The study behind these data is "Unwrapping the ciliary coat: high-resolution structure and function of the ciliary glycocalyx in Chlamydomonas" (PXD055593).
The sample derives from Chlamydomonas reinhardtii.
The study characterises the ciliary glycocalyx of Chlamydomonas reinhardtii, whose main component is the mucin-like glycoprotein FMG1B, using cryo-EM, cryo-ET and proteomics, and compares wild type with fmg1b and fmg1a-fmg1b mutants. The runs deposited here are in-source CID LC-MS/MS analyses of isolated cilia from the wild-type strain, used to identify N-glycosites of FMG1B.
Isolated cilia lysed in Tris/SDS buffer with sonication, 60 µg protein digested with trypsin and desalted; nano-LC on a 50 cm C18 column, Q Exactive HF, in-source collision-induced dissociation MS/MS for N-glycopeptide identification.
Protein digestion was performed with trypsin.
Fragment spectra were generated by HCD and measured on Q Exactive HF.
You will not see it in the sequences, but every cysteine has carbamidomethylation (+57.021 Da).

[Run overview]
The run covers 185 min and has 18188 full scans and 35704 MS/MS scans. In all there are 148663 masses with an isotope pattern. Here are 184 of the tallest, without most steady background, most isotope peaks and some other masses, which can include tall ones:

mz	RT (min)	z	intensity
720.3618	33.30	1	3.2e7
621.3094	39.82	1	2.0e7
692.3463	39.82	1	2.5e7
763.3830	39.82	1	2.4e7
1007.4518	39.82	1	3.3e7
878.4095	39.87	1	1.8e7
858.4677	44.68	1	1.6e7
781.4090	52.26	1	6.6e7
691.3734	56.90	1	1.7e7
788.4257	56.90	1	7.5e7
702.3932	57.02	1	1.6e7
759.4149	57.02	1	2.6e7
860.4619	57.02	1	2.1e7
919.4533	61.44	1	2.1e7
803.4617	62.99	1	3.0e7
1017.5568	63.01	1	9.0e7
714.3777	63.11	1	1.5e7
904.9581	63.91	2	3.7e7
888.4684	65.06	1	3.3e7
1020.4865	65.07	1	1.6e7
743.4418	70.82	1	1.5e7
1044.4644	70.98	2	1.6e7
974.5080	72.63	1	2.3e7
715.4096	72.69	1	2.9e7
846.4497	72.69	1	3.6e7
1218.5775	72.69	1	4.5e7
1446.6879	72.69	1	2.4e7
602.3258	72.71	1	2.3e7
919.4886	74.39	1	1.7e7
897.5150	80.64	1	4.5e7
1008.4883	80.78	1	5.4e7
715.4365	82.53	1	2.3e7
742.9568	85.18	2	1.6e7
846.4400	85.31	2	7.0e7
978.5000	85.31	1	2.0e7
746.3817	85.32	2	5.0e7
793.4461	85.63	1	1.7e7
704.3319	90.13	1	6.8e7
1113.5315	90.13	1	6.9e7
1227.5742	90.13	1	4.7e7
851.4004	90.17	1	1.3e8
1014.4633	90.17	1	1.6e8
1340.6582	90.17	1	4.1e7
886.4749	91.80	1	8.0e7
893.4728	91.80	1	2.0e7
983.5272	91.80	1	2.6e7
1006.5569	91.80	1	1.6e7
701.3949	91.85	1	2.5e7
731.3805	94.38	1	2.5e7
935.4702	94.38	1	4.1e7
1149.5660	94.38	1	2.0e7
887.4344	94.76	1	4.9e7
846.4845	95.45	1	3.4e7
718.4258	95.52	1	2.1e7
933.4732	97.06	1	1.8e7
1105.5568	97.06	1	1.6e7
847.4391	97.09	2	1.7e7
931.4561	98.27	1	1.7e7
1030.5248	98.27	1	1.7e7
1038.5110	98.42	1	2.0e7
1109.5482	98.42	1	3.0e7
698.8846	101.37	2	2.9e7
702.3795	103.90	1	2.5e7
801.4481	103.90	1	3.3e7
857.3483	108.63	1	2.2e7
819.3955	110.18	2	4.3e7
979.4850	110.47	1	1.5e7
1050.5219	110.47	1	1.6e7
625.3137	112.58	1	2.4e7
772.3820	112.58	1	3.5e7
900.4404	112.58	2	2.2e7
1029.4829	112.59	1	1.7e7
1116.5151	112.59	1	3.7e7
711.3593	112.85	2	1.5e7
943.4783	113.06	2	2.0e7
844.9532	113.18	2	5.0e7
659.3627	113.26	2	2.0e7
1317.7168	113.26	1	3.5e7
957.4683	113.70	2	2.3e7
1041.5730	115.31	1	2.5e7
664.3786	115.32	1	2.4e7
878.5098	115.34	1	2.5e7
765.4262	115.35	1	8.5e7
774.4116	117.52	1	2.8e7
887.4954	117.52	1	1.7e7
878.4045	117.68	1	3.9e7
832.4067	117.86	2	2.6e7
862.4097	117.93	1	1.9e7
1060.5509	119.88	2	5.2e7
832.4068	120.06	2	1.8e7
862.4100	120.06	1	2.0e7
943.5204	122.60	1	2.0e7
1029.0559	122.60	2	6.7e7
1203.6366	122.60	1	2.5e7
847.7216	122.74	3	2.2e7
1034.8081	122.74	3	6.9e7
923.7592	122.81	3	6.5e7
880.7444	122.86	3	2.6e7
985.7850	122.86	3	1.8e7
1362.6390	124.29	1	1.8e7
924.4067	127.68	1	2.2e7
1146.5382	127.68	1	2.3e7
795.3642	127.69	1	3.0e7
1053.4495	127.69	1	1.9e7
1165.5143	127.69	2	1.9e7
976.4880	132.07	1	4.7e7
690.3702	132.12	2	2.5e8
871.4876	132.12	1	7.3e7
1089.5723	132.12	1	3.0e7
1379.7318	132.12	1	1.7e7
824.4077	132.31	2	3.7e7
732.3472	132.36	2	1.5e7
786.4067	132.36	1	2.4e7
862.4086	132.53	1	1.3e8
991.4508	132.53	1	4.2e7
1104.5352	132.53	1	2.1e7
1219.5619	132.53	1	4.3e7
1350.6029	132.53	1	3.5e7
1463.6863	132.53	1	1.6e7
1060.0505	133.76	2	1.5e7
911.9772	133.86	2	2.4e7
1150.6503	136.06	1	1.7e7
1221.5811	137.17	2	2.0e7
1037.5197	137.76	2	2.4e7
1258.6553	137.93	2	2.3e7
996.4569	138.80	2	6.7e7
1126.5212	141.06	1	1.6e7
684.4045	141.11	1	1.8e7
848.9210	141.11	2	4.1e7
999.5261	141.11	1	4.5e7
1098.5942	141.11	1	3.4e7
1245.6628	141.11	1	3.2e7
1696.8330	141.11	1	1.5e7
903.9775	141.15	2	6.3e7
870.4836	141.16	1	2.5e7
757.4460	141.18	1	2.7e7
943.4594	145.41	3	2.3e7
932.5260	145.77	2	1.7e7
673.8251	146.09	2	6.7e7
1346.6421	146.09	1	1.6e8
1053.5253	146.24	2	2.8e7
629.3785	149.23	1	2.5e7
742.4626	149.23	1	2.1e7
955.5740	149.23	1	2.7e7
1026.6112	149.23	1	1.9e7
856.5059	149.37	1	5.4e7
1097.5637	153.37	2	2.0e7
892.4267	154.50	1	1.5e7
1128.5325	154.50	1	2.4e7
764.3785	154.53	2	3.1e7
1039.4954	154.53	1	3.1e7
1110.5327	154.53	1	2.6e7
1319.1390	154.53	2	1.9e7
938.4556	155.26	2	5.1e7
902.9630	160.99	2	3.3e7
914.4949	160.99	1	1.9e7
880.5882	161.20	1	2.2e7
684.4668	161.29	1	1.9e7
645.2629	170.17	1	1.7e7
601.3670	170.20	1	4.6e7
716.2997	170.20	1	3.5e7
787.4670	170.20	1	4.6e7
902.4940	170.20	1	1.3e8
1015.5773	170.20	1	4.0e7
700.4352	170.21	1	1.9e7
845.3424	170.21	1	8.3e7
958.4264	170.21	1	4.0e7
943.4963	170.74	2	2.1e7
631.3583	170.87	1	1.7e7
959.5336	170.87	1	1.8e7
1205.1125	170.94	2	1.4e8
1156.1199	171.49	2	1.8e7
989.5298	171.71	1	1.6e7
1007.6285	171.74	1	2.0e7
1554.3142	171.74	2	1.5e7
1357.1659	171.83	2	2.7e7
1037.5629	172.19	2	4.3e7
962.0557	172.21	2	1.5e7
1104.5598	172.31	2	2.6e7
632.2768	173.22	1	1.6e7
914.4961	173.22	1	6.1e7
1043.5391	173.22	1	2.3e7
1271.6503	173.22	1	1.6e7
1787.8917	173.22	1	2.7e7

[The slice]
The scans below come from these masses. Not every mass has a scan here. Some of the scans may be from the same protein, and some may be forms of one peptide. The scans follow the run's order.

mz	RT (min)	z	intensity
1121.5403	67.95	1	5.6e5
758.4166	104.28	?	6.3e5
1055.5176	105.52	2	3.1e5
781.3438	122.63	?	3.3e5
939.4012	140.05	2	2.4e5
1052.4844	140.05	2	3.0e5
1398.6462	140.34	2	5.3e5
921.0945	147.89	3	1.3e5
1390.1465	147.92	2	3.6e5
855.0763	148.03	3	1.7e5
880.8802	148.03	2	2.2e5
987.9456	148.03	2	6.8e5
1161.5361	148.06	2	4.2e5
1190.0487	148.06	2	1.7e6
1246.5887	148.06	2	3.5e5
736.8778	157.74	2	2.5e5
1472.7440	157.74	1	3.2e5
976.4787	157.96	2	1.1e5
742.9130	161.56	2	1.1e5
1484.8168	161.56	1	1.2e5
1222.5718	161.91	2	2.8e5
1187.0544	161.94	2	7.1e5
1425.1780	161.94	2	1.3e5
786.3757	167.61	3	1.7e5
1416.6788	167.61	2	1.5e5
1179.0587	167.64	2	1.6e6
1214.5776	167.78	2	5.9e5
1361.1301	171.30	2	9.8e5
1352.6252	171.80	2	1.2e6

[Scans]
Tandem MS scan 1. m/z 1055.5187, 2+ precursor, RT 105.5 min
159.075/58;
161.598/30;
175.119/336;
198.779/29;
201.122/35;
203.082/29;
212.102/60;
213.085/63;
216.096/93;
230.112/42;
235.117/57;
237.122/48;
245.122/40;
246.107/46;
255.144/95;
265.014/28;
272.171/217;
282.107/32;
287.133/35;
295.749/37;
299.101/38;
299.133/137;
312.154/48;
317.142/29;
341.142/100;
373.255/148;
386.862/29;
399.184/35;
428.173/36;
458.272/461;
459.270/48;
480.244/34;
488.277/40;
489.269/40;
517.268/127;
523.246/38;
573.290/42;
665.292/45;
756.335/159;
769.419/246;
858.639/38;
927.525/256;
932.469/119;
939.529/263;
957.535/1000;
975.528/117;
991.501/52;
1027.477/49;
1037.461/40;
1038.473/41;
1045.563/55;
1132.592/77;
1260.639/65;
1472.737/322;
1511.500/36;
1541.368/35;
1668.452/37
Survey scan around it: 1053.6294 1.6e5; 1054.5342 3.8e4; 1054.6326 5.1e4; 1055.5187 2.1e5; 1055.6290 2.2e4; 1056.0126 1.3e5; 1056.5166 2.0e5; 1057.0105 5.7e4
Candidates:
1) SASQTYPDQSLYPVDSVPR (prob. 99%)
From: isocitrate lyase (CHLRE_06g282800v5, A8J244)
Assigned peaks:
y1	175.119
y2	272.171
y4	458.272
y5	573.290
y7	769.419
y8	932.469
y9	1045.563
y10	1132.592
y11	1260.639
y13	1472.737
b2	159.075
b3	246.107
y2-NH3	255.144
internal-ASQ	287.133
internal-SQT-H2O	299.133
internal-PVD	312.154
internal-SQT	317.142
internal-PDQ	341.142
internal-PVDS	399.184
internal-PDQS	428.173

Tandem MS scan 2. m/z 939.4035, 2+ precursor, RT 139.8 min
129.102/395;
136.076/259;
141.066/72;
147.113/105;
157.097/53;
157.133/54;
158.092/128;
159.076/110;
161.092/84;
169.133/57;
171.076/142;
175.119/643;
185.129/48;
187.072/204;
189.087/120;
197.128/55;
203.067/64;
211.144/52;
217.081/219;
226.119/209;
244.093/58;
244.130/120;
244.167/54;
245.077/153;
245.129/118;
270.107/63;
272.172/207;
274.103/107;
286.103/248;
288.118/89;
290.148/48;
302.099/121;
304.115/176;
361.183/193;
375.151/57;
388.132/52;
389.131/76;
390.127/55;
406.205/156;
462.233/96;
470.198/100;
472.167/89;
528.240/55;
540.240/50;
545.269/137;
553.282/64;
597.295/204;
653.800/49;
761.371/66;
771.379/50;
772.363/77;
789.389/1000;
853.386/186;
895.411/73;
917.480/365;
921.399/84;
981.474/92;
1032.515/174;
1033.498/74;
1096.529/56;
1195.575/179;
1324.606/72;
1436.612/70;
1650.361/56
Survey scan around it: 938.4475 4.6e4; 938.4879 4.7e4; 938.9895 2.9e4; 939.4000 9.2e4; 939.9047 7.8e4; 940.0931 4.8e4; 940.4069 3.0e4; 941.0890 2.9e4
Candidates:
1) TSDADEYDKPFM[+15.9949]TGER (prob. 99%)
From: isocitrate lyase (CHLRE_06g282800v5, A8J244)
Assigned peaks:
y1	175.119
y3	361.183
y4	462.233
y7	853.386
y8	981.474
b2	189.087
b3	304.115
b4	375.151
y1-NH3	158.092
y5-CH4SO	545.269
y7-CH4SO	789.389
y8-CH4SO	917.480
y9-CH4SO	1032.515
y9-NH3 2+	540.240
y10-CH4SO	1195.575
b2-H2O	171.076
b3-H2O	286.103
b5-H2O	472.167
a2	161.092
internal-TGE-H2O	270.107
internal-SDA	274.103
internal-TGE	288.118
internal-DAD	302.099
internal-SDAD	389.131
imm(Y)	136.076

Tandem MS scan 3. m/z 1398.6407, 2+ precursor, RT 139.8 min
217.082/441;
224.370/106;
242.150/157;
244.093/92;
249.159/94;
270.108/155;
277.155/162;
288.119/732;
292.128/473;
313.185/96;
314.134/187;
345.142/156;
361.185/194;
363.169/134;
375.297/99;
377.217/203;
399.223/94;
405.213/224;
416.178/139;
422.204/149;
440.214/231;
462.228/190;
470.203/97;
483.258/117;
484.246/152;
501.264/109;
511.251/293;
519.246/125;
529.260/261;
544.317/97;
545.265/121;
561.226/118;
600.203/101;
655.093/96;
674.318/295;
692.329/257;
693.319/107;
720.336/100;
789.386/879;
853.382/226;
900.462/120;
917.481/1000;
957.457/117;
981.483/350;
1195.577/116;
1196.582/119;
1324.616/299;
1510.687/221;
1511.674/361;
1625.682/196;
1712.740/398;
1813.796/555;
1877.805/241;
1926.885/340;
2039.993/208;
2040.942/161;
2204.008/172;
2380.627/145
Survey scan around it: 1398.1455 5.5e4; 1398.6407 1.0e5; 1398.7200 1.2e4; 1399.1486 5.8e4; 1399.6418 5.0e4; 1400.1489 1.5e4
Candidates:
1) TDALGAYLLTSDADEYDKPFM[+15.9949]TGER picked at isotope +1 (prob. 90%)
From: isocitrate lyase (CHLRE_06g282800v5, A8J244)
Assigned peaks:
y3	361.185
y4	462.228
y7	853.382
y8	981.483
y16	1877.805
b2	217.082
b3	288.119
b6	529.260
b7	692.329
y5-CH4SO	545.265
y7-CH4SO	789.386
y8-CH4SO	917.481
y10-CH4SO	1195.577
y11-CH4SO	1324.616
y13-CH4SO	1510.687
y15-CH4SO	1712.740
y16-CH4SO	1813.796
b3-H2O	270.108
b5-H2O	440.214
b6-H2O	511.251
b7-H2O	674.318
a6	501.264
internal-ALG	242.150
internal-GAY	292.128
internal-ALGA	313.185
internal-LGAY	405.213
y10-CH4SO isotope	1196.582

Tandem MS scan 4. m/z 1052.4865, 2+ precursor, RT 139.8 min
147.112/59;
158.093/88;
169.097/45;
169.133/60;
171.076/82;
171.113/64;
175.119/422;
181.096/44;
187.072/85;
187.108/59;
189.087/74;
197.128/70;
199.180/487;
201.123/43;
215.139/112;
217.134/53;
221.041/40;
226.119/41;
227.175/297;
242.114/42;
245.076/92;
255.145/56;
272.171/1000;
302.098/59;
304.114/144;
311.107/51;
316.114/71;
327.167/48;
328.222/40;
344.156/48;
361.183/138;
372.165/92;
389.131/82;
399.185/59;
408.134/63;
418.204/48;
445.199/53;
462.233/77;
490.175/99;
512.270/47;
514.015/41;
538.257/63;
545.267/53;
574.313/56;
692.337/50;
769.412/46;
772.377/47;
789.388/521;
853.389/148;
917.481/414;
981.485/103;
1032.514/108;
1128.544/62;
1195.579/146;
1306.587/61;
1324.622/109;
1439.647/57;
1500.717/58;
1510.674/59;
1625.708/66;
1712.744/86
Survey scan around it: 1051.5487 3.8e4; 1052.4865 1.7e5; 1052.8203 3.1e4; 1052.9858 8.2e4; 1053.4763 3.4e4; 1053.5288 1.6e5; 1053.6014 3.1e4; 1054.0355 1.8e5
Against scan 2, this peptide measures about 226.17 Da heavier. The two peak together, so the shorter may have broken off the longer in the ion source. The peaks in common include that scan's y1, y3, y4, y7 and y8.
Candidates:
1) LLTSDADEYDKPFM[+15.9949]TGER (prob. 90%)
From: isocitrate lyase (CHLRE_06g282800v5, A8J244)
Assigned peaks:
y1	175.119
y3	361.183
y4	462.233
y7	853.389
y8	981.485
b2	227.175
b3	328.222
y1-NH3	158.093
y3-NH3	344.156
y4-NH3	445.199
y5-CH4SO	545.267
y6-CH4SO	692.337
y7-CH4SO	789.388
y8-CH4SO	917.481
y9-CH4SO	1032.514
y10-CH4SO	1195.579
y11-CH4SO	1324.622
y12-CH4SO	1439.647
y13-CH4SO	1510.674
y15-CH4SO	1712.744
b5-H2O	512.270
b14-NH3	1625.708
a2	199.180
internal-DAD	302.098
internal-TSD	304.114
internal-ADE	316.114
internal-SDAD	389.131

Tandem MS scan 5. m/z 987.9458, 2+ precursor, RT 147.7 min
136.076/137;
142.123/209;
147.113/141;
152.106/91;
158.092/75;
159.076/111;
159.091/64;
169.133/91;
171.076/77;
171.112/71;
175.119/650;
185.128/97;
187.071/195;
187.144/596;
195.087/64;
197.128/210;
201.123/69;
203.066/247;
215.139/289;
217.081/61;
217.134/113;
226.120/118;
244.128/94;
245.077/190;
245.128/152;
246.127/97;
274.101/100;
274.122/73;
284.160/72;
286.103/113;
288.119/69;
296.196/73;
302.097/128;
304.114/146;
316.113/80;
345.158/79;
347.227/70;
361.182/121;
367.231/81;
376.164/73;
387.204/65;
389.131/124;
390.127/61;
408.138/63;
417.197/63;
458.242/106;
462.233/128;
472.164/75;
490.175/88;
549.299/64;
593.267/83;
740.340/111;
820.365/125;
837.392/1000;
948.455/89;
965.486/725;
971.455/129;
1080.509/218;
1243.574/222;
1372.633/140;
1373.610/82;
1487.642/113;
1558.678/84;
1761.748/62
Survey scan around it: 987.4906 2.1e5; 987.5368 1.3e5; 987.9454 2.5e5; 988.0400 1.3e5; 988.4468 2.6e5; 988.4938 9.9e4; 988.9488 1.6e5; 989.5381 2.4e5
Compared with scan 2, this peptide measures about 97.08 Da heavier. The peaks in common include scan 2's y1, y3 and y4.
Candidates:
1) LTSDADEYDKPFMTGER (prob. 99%)
From: isocitrate lyase (CHLRE_06g282800v5, A8J244)
Assigned peaks:
y1	175.119
y3	361.182
y4	462.233
y5	593.267
y6	740.340
y7	837.392
y8	965.486
y9	1080.509
y10	1243.574
y12	1487.642
y13	1558.678
b2	215.139
b4	417.197
y1-NH3	158.092
y7-NH3	820.365
y8-NH3	948.455
b2-H2O	197.128
b3-H2O	284.160
a2	187.144
internal-TG	159.076
internal-DA	187.071
internal-SD	203.066
internal-DE-CO	217.081
internal-PF-CO	217.134
internal-DK	244.128
internal-DE	245.077
internal-PF	245.128
internal-SDA	274.101
internal-TSD-H2O	286.103
internal-TGE	288.119
internal-DAD	302.097
internal-TSD	304.114
internal-ADE	316.113
internal-SDAD	389.131
internal-DEY-H2O	390.127
internal-DEY	408.138
imm(Y)	136.076

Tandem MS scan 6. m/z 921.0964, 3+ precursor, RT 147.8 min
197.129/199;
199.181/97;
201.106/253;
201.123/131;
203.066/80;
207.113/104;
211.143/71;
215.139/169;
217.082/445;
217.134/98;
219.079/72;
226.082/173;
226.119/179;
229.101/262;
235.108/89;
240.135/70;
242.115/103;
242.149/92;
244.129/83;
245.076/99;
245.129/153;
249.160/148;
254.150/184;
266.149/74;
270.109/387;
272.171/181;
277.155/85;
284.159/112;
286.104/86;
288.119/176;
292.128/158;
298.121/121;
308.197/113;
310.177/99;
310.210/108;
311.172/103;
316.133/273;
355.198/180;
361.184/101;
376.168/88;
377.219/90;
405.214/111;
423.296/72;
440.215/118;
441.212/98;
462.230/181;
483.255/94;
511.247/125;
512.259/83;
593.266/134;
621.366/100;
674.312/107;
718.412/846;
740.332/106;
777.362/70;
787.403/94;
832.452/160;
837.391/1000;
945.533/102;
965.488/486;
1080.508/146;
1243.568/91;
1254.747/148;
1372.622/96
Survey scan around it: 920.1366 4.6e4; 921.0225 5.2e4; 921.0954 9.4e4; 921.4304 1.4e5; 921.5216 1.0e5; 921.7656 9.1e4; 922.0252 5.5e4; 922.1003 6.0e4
Candidates: no peptide assigned

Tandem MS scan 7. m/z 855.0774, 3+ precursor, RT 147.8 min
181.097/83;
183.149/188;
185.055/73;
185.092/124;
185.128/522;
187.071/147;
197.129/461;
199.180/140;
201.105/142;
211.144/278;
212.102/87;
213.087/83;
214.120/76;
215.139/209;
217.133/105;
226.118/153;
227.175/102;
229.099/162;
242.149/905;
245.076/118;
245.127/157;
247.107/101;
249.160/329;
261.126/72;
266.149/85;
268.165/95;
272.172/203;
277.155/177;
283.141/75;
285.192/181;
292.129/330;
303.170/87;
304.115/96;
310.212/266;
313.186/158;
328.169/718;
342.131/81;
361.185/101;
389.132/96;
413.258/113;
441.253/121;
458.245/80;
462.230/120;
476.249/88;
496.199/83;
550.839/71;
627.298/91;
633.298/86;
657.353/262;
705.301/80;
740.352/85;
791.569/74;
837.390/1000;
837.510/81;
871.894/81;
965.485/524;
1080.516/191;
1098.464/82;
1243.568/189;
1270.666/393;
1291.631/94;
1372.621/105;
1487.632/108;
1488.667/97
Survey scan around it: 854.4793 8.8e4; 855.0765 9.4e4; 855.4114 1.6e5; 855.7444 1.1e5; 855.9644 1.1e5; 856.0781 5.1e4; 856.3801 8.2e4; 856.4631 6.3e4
Against scan 5, the neutral mass is about 588.33 Da heavier. The two peak together, so the shorter may have broken off the longer in the ion source. Recurring here: scan 5's y3, y4, y7, y8, y9, y10 and y12.
Candidates:
1) ALGAYLLTSDADEYDKPFMTGER (prob. 99%)
From: isocitrate lyase (CHLRE_06g282800v5, A8J244)
Assigned peaks:
y3	361.185
y3 2+	181.097
y4	462.230
y7	837.390
y8	965.485
y9	1080.516
y10	1243.568
y11	1372.621
y12	1487.632
b2	185.128
b3	242.149
b4	313.186
b5	476.249
b5-H2O	458.245
a4	285.192
internal-GAY	292.129
internal-TSD	304.115
internal-SDAD	389.132

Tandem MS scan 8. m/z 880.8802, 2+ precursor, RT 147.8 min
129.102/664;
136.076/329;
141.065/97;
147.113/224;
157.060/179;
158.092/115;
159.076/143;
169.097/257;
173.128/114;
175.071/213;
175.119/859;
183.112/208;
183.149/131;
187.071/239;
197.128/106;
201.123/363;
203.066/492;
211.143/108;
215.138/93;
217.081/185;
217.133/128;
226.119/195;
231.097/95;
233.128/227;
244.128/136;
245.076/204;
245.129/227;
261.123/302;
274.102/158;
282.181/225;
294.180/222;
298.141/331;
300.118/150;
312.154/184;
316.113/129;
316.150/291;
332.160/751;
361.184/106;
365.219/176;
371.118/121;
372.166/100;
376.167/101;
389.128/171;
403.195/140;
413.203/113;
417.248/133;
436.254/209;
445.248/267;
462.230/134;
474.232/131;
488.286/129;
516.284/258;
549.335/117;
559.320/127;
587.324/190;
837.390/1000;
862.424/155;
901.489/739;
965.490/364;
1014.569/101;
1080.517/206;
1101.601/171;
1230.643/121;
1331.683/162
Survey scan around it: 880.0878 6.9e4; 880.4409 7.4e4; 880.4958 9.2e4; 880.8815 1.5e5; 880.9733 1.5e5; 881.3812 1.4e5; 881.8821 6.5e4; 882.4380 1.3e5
Against scan 5, the neutral mass is about 214.13 Da lighter. The two peak together, so the shorter may have broken off the longer in the ion source. Recurring here: that scan's y1, y3, y4, y7, y8 and y9. Moved by the same mass: scan 5's b4 to 203.066 (b2 here).
Candidates:
1) SDADEYDKPFMTGER (prob. 99%)
From: isocitrate lyase (CHLRE_06g282800v5, A8J244)
Assigned peaks:
y1	175.119
y3	361.184
y4	462.230
y7	837.390
y8	965.490
y9	1080.517
b2	203.066
b3	274.102
b4	389.128
y1-NH3	158.092
b4-H2O	371.118
a2	175.071
internal-ADE	316.113
internal-PFM	376.167
imm(Y)	136.076

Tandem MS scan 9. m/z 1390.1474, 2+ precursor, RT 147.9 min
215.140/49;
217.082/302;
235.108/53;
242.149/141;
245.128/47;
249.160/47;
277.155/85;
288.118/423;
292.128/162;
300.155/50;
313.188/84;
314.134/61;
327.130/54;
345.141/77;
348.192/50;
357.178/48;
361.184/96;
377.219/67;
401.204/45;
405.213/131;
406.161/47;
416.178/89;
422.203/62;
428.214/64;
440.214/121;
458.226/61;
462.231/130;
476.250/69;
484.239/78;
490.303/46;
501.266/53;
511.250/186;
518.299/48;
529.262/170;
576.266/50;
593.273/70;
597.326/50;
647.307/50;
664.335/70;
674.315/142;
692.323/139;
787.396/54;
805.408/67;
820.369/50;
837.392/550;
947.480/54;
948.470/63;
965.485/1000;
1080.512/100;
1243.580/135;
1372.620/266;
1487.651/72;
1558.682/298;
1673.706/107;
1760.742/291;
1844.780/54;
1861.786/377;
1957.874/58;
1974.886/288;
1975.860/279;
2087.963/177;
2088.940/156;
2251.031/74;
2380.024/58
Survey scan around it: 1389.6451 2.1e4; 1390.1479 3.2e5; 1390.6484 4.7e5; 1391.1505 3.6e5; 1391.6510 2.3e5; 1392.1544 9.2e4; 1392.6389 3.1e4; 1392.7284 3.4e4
Against scan 7, the neutral mass is about 216.07 Da heavier. Recurring here: that scan's y3, y4, y7, y8, y9, y10, y11 and y12. Moved by the same mass: that scan's b2 to 401.204 (b4 here), b3 to 458.226 (b5 here), b4 to 529.262 (b6 here), b5 to 692.323 (b7 here).
Candidates:
1) TDALGAYLLTSDADEYDKPFMTGER (prob. 99%)
From: isocitrate lyase (CHLRE_06g282800v5, A8J244)
Assigned peaks:
y3	361.184
y4	462.231
y5	593.273
y7	837.392
y8	965.485
y9	1080.512
y10	1243.580
y11	1372.620
y12	1487.651
y13	1558.682
y14	1673.706
y15	1760.742
y16	1861.786
y17	1974.886
y18	2087.963
y19	2251.031
b2	217.082
b3	288.118
b4	401.204
b5	458.226
b6	529.262
b7	692.323
b8	805.408
y7-NH3	820.369
y8-H2O	947.480
y8-NH3	948.470
y16-NH3	1844.780
y17-NH3	1957.874
b5-H2O	440.214
b6-H2O	511.250
b7-H2O	674.315
b8-H2O	787.396
a6	501.266
internal-LT	215.140
internal-AY	235.108
internal-ALG	242.149
internal-PF	245.128
internal-YL-CO	249.160
internal-YL	277.155
internal-GAY	292.128
internal-DAL	300.155
internal-ALGA	313.188
internal-AYL	348.192
internal-DALG	357.178
internal-LGAY	405.213

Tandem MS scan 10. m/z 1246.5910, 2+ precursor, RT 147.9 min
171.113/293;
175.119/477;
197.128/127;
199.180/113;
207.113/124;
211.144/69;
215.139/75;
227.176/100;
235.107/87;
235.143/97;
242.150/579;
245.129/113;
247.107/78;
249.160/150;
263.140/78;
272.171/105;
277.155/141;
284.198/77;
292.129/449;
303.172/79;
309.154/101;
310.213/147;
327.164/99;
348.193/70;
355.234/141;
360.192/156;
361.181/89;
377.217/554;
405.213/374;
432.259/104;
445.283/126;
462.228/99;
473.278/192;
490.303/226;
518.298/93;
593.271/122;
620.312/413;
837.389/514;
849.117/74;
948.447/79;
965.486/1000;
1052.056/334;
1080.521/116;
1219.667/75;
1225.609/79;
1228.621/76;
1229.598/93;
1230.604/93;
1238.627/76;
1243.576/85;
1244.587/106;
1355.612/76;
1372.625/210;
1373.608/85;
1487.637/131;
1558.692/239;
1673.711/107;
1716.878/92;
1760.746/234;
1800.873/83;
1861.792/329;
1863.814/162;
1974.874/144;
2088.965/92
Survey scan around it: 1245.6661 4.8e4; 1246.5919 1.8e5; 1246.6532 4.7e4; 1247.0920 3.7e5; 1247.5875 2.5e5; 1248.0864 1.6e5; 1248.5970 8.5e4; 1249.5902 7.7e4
Relative to scan 7, the neutral mass is about 71.04 Da lighter. Recurring here: scan 7's y3, y4, y7, y8, y9, y10, y11 and y12. Moved by the same mass: that scan's b3 to 171.113 (b2 here), b4 to 242.150 (b3 here), b5 to 405.213 (b4 here).
Candidates:
1) LGAYLLTSDADEYDKPFMTGER (prob. 99%)
From: isocitrate lyase (CHLRE_06g282800v5, A8J244)
Assigned peaks:
y1	175.119
y3	361.181
y4	462.228
y5	593.271
y7	837.389
y8	965.486
y9	1080.521
y10	1243.576
y11	1372.625
y12	1487.637
y13	1558.692
y14	1673.711
y15	1760.746
y16	1861.792
y17	1974.874
b2	171.113
b3	242.150
b4	405.213
b5	518.298
a4	377.217
a5	490.303
internal-LT-H2O	197.128
internal-LL-CO	199.180
internal-AY-CO	207.113
internal-LT	215.139
internal-LL	227.176
internal-AY	235.107
internal-PF	245.129
internal-YL-CO	249.160
internal-YL	277.155
internal-GAY	292.129
internal-AYL	348.193
y10 isotope	1244.587

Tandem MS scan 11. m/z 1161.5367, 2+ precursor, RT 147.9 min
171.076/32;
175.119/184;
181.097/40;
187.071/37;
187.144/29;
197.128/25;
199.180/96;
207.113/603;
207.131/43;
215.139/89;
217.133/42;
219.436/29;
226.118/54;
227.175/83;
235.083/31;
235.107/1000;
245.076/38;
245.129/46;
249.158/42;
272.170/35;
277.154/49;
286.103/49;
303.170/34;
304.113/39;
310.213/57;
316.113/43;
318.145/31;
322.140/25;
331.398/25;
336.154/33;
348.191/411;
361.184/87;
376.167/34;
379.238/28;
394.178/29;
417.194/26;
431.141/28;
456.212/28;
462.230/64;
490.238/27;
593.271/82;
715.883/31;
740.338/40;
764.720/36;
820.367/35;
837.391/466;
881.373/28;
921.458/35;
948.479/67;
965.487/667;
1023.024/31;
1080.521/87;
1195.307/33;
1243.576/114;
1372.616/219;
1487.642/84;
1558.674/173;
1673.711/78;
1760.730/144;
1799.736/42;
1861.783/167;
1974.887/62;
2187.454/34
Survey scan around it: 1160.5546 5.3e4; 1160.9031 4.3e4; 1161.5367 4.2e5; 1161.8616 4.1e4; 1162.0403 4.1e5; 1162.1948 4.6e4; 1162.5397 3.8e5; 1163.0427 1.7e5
Compared with scan 10, this peptide measures about 170.11 Da lighter. The two peak together, so the shorter may have broken off the longer in the ion source. The peaks in common include scan 10's y10, y11, y12, y13, y14, y15, y16 and y17. Shifted by that mass: that scan's b4 to 235.107 (b2 here), b5 to 348.191 (b3 here).
Candidates:
1) AYLLTSDADEYDKPFMTGER (prob. 99%)
From: isocitrate lyase (CHLRE_06g282800v5, A8J244)
Assigned peaks:
y1	175.119
y3	361.184
y4	462.230
y5	593.271
y6	740.338
y7	837.391
y8	965.487
y9	1080.521
y10	1243.576
y11	1372.616
y12	1487.642
y13	1558.674
y14	1673.711
y15	1760.730
y16	1861.783
y17	1974.887
b2	235.107
b3	348.191
y7-NH3	820.367
a2	207.113
internal-DA	187.071
internal-LT-CO	187.144
internal-LT-H2O	197.128
internal-LL-CO	199.180
internal-LT	215.139
internal-PF-CO	217.133
internal-LL	227.175
internal-DE	245.076
internal-PF	245.129
internal-YL-CO	249.158
internal-YL	277.154
internal-TSD-H2O	286.103
internal-TSD	304.113
internal-ADE	316.113
internal-PFM	376.167
internal-DADE	431.141

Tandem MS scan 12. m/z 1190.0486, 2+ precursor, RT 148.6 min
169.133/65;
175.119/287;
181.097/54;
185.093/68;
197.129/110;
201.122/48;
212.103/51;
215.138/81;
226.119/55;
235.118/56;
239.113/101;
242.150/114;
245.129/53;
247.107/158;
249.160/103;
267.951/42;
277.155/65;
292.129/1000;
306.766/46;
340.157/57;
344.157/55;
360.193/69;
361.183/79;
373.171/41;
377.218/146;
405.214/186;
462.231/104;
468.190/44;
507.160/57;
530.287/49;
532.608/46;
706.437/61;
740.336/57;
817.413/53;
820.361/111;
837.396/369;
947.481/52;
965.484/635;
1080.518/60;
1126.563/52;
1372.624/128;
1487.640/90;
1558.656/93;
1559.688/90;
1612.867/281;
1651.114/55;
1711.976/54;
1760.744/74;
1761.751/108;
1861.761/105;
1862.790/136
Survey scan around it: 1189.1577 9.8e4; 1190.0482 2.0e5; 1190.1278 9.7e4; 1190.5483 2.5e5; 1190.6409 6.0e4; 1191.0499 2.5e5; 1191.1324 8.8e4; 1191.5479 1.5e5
Against scan 11, this peptide measures about 57.02 Da heavier. The two peak together, so the shorter may have broken off the longer in the ion source. Shared peaks include that scan's y7, y8, y9, y11, y12, y13, y15 and y16. Moved by the same mass: scan 11's b2 to 292.129 (b3 here), b3 to 405.214 (b4 here).
Candidates:
1) GAYLLTSDADEYDKPFMTGER (prob. 99%)
From: isocitrate lyase (CHLRE_06g282800v5, A8J244)
Assigned peaks:
y1	175.119
y3	361.183
y4	462.231
y6	740.336
y7	837.396
y8	965.484
y9	1080.518
y11	1372.624
y12	1487.640
y13	1558.656
y15	1760.744
y16	1861.761
b3	292.129
b4	405.214
y3-NH3	344.157
y7-NH3	820.361
y8-H2O	947.481
a4	377.218
internal-LT-H2O	197.129
internal-LT	215.138
internal-PF	245.129
internal-YL-CO	249.160
internal-YL	277.155
y15 isotope	1761.751

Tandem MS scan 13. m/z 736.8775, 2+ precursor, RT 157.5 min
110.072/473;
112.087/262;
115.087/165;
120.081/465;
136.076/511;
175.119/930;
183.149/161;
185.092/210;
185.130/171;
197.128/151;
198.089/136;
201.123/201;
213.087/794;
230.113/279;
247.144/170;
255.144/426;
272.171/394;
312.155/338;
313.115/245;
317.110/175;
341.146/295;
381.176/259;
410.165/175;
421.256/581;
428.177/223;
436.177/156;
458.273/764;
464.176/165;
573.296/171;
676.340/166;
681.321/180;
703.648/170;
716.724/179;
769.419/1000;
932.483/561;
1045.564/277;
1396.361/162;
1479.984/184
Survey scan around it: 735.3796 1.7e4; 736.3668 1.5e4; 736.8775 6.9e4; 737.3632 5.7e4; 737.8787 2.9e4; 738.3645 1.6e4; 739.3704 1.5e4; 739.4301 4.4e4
Against scan 1, the neutral mass is about 637.28 Da lighter. The peaks in common include scan 1's y1, y2, y4, y5, y7, y8 and y9.
Candidates:
1) PDQSLYPVDSVPR (prob. 99%)
From: isocitrate lyase (CHLRE_06g282800v5, A8J244)
Assigned peaks:
y1	175.119
y2	272.171
y4	458.273
y5	573.296
y7	769.419
y8	932.483
y9	1045.564
b2	213.087
b3	341.146
b4	428.177
y2-NH3	255.144
b4-H2O	410.165
a2	185.092
internal-PV	197.128
internal-SL	201.123
internal-PVD	312.155
imm(R-NH3)	112.087
imm(Y)	136.076

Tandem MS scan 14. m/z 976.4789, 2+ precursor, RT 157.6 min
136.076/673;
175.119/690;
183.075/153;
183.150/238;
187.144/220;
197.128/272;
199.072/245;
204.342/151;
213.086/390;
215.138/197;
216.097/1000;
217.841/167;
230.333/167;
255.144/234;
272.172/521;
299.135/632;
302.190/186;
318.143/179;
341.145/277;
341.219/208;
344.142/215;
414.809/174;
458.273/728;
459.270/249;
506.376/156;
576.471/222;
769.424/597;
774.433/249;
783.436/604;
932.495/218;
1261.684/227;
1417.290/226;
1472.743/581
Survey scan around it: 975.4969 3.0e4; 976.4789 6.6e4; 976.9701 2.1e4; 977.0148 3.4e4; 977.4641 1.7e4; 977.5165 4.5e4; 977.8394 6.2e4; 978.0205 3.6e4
Against scan 1, this peptide measures about 158.08 Da lighter. The peaks in common include scan 1's y1, y2, y4, y7 and y13.
Candidates:
1) SQTYPDQSLYPVDSVPR (prob. 90%)
From: isocitrate lyase (CHLRE_06g282800v5, A8J244)
Assigned peaks:
y1	175.119
y2	272.172
y4	458.273
y7	769.424
y8	932.495
y13	1472.743
b2	216.097
y2-NH3	255.144
b2-NH3	199.072
b3-H2O	299.135
internal-PV	197.128
internal-PD	213.086
internal-PDQ	341.145
imm(Y)	136.076

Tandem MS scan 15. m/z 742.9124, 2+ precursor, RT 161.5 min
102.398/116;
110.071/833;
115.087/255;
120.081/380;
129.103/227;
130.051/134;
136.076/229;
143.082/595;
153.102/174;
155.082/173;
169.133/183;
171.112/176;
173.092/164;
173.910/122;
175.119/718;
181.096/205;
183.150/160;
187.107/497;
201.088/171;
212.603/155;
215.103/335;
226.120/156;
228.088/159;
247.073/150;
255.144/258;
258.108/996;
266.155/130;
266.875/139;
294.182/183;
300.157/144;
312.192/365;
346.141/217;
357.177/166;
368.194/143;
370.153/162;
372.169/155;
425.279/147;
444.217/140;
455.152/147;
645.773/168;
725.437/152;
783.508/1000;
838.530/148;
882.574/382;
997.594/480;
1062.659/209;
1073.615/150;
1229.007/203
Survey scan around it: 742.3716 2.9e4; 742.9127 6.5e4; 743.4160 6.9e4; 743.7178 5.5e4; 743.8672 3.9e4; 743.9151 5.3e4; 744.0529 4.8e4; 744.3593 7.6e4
Candidates:
1) AADVMDVPTLIIAR (prob. 99%)
From: isocitrate lyase (CHLRE_06g282800v5, A8J244)
Assigned peaks:
y1	175.119
y7	783.508
y8	882.574
y9	997.594
b2	143.082
b3	258.108
b4	357.177
a2	115.087
internal-PTL-H2O	294.182
internal-PTL	312.192
internal-DVM	346.141

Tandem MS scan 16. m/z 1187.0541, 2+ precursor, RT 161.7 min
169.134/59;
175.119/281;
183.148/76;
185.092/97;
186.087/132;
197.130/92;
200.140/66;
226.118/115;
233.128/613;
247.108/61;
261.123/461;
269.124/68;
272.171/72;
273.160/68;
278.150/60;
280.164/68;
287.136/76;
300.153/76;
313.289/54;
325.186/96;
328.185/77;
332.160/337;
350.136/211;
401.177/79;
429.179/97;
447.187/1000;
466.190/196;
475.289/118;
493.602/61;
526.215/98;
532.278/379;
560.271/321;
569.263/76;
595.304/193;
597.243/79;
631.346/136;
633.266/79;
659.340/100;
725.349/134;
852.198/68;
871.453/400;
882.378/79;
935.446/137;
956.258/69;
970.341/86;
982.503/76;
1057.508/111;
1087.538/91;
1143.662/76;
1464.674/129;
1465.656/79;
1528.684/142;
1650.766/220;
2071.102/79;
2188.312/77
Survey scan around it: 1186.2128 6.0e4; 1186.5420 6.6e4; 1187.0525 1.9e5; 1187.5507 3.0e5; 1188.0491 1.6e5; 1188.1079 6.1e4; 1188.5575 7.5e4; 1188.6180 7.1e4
Candidates:
1) PYADLVWFETSEPSM[+15.9949]EEAKK (prob. 90%)
From: isocitrate lyase (CHLRE_06g282800v5, A8J244)
Assigned peaks:
y4	475.289
y8	935.446
y13	1528.684
b2	261.123
b3	332.160
b4	447.187
b5	560.271
b6	659.340
y8-CH4SO	871.453
y14-CH4SO	1650.766
b4-H2O	429.179
a2	233.128
a5	532.278
a6	631.346
internal-ADL	300.153
internal-DLV	328.185
internal-YAD	350.136

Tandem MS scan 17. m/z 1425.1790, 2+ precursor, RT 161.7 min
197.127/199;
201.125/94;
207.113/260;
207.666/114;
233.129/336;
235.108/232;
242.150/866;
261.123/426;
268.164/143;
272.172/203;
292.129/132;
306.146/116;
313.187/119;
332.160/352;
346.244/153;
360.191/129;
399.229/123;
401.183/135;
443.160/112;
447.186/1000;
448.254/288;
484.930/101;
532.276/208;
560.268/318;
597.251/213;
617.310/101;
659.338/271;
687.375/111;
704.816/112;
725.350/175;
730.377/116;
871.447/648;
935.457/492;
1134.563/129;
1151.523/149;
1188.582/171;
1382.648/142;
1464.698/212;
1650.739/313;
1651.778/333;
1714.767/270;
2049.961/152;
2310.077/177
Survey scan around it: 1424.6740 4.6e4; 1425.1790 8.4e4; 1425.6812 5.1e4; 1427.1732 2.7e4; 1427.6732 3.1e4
Candidates:
1) GLAYAPYADLVWFETSEPSM[+15.9949]EEAKK picked at isotope +1 (prob. 60%)
2) another sequence or form (prob. 40%)
From: isocitrate lyase (CHLRE_06g282800v5, A8J244), if the peptide is right
Assigned peaks:
y3	346.244
y8	935.457
y10	1151.523
y14	1714.767
b3	242.150
b11	1134.563
y8-CH4SO	871.447

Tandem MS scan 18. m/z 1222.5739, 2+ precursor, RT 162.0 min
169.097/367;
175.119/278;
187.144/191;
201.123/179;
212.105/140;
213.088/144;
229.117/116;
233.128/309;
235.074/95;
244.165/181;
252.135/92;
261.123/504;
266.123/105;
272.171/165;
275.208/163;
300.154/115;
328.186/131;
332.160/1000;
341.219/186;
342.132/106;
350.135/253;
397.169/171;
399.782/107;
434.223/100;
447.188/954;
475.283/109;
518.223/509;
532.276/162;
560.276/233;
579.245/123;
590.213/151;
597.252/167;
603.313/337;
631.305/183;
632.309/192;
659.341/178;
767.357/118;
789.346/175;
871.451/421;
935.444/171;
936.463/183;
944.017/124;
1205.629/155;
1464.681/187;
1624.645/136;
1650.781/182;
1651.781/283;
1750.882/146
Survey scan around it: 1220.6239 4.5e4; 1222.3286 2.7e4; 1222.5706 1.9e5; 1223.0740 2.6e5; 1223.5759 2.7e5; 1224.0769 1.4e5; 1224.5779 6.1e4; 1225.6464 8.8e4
Relative to scan 16, this peptide measures about 71.04 Da heavier. Recurring here: that scan's y4 and y8. Shifted by that mass: that scan's b2 to 332.160 (b3 here), b4 to 518.223 (b5 here), b5 to 631.305 (b6 here).
Candidates:
1) APYADLVWFETSEPSM[+15.9949]EEAKK (prob. 90%)
From: isocitrate lyase (CHLRE_06g282800v5, A8J244)
Assigned peaks:
y2	275.208
y4	475.283
y8	935.444
b2	169.097
b3	332.160
b5	518.223
b6	631.305
y8-CH4SO	871.451
y13-CH4SO	1464.681
a6	603.313
internal-ADL	300.154
internal-DLV	328.186
internal-YAD	350.135
internal-PYAD	447.188
internal-PSM[+15.9949]EE	590.213
internal-PYADLV	659.341

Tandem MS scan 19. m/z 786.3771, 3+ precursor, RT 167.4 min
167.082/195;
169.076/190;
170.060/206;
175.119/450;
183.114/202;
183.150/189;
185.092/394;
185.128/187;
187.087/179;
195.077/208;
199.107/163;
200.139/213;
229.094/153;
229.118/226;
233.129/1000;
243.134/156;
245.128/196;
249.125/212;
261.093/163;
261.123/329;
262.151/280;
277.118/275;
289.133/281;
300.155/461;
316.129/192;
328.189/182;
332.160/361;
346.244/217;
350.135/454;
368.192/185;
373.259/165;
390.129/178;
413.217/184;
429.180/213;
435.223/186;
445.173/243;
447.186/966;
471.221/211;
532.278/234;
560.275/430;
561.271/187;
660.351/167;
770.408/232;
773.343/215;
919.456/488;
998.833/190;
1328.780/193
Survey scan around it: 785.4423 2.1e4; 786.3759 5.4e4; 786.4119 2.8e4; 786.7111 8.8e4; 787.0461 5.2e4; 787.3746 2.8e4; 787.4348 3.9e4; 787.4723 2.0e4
Relative to scan 16, the neutral mass is about 15.98 Da lighter. The peaks in common include that scan's b2, b3, b4 and b5. Shifted by that mass: scan 16's y8 to 919.456.
Candidates:
1) PYADLVWFETSEPSMEEAKK (prob. 90%)
From: isocitrate lyase (CHLRE_06g282800v5, A8J244)
Assigned peaks:
y3	346.244
y6 2+	368.192
y8	919.456
b2	261.123
b3	332.160
b4	447.186
b5	560.275
b4-H2O	429.180
a2	233.129
a5	532.278
internal-ADL	300.155
internal-DLV	328.189
internal-YAD	350.135
internal-EPSM	445.173

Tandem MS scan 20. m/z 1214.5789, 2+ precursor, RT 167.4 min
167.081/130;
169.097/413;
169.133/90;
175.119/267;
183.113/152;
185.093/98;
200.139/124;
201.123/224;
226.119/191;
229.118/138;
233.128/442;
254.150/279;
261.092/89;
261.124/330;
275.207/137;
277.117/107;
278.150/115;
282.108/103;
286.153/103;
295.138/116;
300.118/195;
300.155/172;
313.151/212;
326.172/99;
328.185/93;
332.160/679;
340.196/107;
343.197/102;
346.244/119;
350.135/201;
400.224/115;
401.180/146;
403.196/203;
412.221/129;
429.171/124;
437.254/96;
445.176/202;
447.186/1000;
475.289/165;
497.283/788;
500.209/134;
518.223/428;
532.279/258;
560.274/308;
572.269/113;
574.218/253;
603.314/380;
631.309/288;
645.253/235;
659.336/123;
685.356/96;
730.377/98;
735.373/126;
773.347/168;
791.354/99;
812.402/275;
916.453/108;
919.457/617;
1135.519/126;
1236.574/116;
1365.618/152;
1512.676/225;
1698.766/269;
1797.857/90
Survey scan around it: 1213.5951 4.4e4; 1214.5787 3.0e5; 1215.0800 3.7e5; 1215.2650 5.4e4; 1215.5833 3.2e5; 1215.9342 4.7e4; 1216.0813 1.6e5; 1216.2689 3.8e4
Relative to scan 18, this peptide measures about 15.99 Da lighter. The peaks in common include that scan's b2, b3, b5, b6, y2 and y4. Moved by the same mass: that scan's y8 to 919.457.
Candidates:
1) APYADLVWFETSEPSMEEAKK (prob. 99%)
From: isocitrate lyase (CHLRE_06g282800v5, A8J244)
Assigned peaks:
y2	275.207
y3	346.244
y4	475.289
y6	735.373
y8	919.457
y10	1135.519
y11	1236.574
y12	1365.618
y13	1512.676
y14	1698.766
b2	169.097
b3	332.160
b4	403.196
b5	518.223
b6	631.309
b7	730.377
b8	916.453
b5-H2O	500.209
a6	603.314
internal-ADL	300.155
internal-DLV	328.185
internal-YAD	350.135
internal-EPSM	445.176
internal-PYAD	447.186
internal-PYADL	560.274
internal-PSMEE	574.218
internal-PSMEEA	645.253
internal-PYADLV	659.336

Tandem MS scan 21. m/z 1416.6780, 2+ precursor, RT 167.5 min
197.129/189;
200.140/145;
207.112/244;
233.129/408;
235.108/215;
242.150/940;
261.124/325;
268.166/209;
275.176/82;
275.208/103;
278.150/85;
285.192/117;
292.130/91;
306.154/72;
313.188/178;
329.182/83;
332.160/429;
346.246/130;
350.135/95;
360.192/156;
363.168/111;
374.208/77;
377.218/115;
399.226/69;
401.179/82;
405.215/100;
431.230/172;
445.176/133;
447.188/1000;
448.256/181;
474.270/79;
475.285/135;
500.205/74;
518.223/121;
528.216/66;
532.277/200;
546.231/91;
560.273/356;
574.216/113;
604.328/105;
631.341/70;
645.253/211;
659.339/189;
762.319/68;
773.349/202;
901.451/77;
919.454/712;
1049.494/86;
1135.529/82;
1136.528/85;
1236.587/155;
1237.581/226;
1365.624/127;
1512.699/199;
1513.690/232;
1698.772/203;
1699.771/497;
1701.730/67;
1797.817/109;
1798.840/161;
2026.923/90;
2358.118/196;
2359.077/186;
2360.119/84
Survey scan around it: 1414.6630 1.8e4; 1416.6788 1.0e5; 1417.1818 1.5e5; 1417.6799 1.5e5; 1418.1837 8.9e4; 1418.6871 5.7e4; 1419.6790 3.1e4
Against scan 20, this peptide measures about 404.20 Da heavier. The peaks in common include that scan's y3, y4, y8, y10, y11, y12, y13 and y14.
Candidates:
1) GLAYAPYADLVWFETSEPSMEEAKK (prob. 99%)
From: isocitrate lyase (CHLRE_06g282800v5, A8J244)
Assigned peaks:
y2	275.208
y3	346.246
y4	475.285
y5	604.328
y8	919.454
y10	1135.529
y11	1236.587
y12	1365.624
y13	1512.699
y14	1698.772
y15	1797.817
b3	242.150
b4	405.215
y8-H2O	901.451
a4	377.218
internal-EAK	329.182
internal-YAP	332.160
internal-YAD	350.135
internal-ADLV	399.226
internal-EPSM	445.176
internal-PYAD	447.188
internal-PYADL	560.273
internal-PSMEE	574.216
internal-PSMEEA	645.253
internal-PYADLV	659.339
y10 isotope	1136.528
y11 isotope	1237.581
y13 isotope	1513.690

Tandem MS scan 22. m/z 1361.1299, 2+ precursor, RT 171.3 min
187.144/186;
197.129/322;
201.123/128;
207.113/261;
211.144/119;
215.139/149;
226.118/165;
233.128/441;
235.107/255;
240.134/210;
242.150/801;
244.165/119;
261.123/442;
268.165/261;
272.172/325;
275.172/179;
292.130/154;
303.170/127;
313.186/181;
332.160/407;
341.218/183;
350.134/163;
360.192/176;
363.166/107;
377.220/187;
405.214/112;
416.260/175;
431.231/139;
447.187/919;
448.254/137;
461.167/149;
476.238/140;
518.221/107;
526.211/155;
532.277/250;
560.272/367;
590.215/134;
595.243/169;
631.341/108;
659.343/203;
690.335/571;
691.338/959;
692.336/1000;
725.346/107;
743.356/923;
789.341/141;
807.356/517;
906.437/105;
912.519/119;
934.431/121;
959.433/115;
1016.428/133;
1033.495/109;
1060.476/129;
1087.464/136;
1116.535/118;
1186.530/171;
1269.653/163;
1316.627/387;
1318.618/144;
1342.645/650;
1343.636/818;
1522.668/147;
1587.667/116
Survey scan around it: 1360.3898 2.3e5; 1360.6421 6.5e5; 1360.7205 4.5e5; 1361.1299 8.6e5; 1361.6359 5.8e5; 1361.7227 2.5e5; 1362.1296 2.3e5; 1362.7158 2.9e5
Candidates:
1) GLAYAPYADLVWFETSEPSM[+15.9949]EEAK picked at isotope +1 (prob. 40%)
2) another sequence or form (prob. 60%)
From: isocitrate lyase (CHLRE_06g282800v5, A8J244), if the peptide is right
Assigned peaks:
y4	476.238
y7	807.356
b3	242.150
b4	405.214
y2-NH3	201.123
y7-CH4SO	743.356
y7-H2O	789.341
y9-CH4SO	959.433
y10-CH4SO	1060.476
y13-CH4SO	1522.668
a4	377.220

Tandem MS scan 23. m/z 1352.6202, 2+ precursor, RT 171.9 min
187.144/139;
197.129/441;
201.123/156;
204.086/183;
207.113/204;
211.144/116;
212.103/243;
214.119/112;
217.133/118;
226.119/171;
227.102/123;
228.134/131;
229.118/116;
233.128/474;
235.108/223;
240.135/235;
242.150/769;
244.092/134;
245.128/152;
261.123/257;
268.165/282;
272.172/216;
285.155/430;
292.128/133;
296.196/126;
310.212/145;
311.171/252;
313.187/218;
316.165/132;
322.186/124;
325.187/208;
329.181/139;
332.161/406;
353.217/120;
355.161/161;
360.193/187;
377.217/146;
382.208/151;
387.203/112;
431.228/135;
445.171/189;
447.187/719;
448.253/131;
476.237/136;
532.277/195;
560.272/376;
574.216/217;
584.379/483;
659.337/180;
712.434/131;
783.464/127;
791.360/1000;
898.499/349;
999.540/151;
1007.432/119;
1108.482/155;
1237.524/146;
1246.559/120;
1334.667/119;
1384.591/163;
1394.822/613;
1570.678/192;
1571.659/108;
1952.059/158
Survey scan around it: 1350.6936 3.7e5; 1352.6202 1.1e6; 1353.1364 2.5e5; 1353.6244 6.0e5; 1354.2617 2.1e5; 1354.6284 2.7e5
Relative to scan 21, the neutral mass is about 128.12 Da lighter. Recurring here: that scan's b3. Moved by the same mass: scan 21's y10 to 1007.432 (y9 here), y11 to 1108.482 (y10 here), y12 to 1237.524 (y11 here), y13 to 1384.591 (y12 here), y14 to 1570.678 (y13 here).
Candidates:
1) GLAYAPYADLVWFETSEPSMEEAK (prob. 90%)
From: isocitrate lyase (CHLRE_06g282800v5, A8J244)
Assigned peaks:
y4	476.237
y7	791.360
y9	1007.432
y10	1108.482
y11	1237.524
y12	1384.591
y13	1570.678
b3	242.150
y2-NH3	201.123
y3-H2O	329.181
b4-H2O	387.203
internal-YAP	332.161
internal-PYAD	447.187
internal-PYADL	560.272
internal-PSMEE	574.216
internal-PYADLV	659.337

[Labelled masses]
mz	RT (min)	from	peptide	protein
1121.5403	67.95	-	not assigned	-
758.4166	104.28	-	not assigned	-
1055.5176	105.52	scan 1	SASQTYPDQSLYPVDSVPR	isocitrate lyase (A8J244)
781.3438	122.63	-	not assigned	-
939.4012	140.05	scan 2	TSDADEYDKPFM[+15.9949]TGER	isocitrate lyase (A8J244)
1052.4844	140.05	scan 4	LLTSDADEYDKPFM[+15.9949]TGER	isocitrate lyase (A8J244)
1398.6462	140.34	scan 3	TDALGAYLLTSDADEYDKPFM[+15.9949]TGER picked at isotope +1	isocitrate lyase (A8J244)
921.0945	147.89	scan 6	not assigned	-
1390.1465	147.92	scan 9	TDALGAYLLTSDADEYDKPFMTGER	isocitrate lyase (A8J244)
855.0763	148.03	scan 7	ALGAYLLTSDADEYDKPFMTGER	isocitrate lyase (A8J244)
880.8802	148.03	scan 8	SDADEYDKPFMTGER	isocitrate lyase (A8J244)
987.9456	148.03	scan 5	LTSDADEYDKPFMTGER	isocitrate lyase (A8J244)
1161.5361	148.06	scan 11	AYLLTSDADEYDKPFMTGER	isocitrate lyase (A8J244)
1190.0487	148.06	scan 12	GAYLLTSDADEYDKPFMTGER	isocitrate lyase (A8J244)
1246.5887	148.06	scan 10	LGAYLLTSDADEYDKPFMTGER	isocitrate lyase (A8J244)
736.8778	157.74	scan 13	PDQSLYPVDSVPR	isocitrate lyase (A8J244)
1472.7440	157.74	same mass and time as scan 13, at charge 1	PDQSLYPVDSVPR	isocitrate lyase (A8J244)
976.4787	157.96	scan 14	SQTYPDQSLYPVDSVPR	isocitrate lyase (A8J244)
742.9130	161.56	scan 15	AADVMDVPTLIIAR	isocitrate lyase (A8J244)
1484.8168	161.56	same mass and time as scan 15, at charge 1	AADVMDVPTLIIAR	isocitrate lyase (A8J244)
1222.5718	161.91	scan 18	APYADLVWFETSEPSM[+15.9949]EEAKK	isocitrate lyase (A8J244)
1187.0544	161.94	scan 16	PYADLVWFETSEPSM[+15.9949]EEAKK	isocitrate lyase (A8J244)
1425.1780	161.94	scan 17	GLAYAPYADLVWFETSEPSM[+15.9949]EEAKK picked at isotope +1 (uncertain)	isocitrate lyase (A8J244), if the peptide is right
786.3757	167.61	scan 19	PYADLVWFETSEPSMEEAKK	isocitrate lyase (A8J244)
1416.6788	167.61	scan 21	GLAYAPYADLVWFETSEPSMEEAKK	isocitrate lyase (A8J244)
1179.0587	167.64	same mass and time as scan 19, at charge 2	PYADLVWFETSEPSMEEAKK	isocitrate lyase (A8J244)
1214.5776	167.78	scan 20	APYADLVWFETSEPSMEEAKK	isocitrate lyase (A8J244)
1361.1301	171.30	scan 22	GLAYAPYADLVWFETSEPSM[+15.9949]EEAK picked at isotope +1 (only a guess)	isocitrate lyase (A8J244), if the peptide is right
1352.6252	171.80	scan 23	GLAYAPYADLVWFETSEPSMEEAK	isocitrate lyase (A8J244)

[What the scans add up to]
- Scans 1, 2, 3, 4, 5, 7, 8, 9, 10, 11, 12, 13, 14, 15, 16, 18, 19, 20, 21 and 23: 17 peptides of isocitrate lyase (CHLRE_06g282800v5, A8J244). These scans cover residues 89-107, 202-240 and 259-283 of its 417 residues. Scans 17 and 22 may belong here too.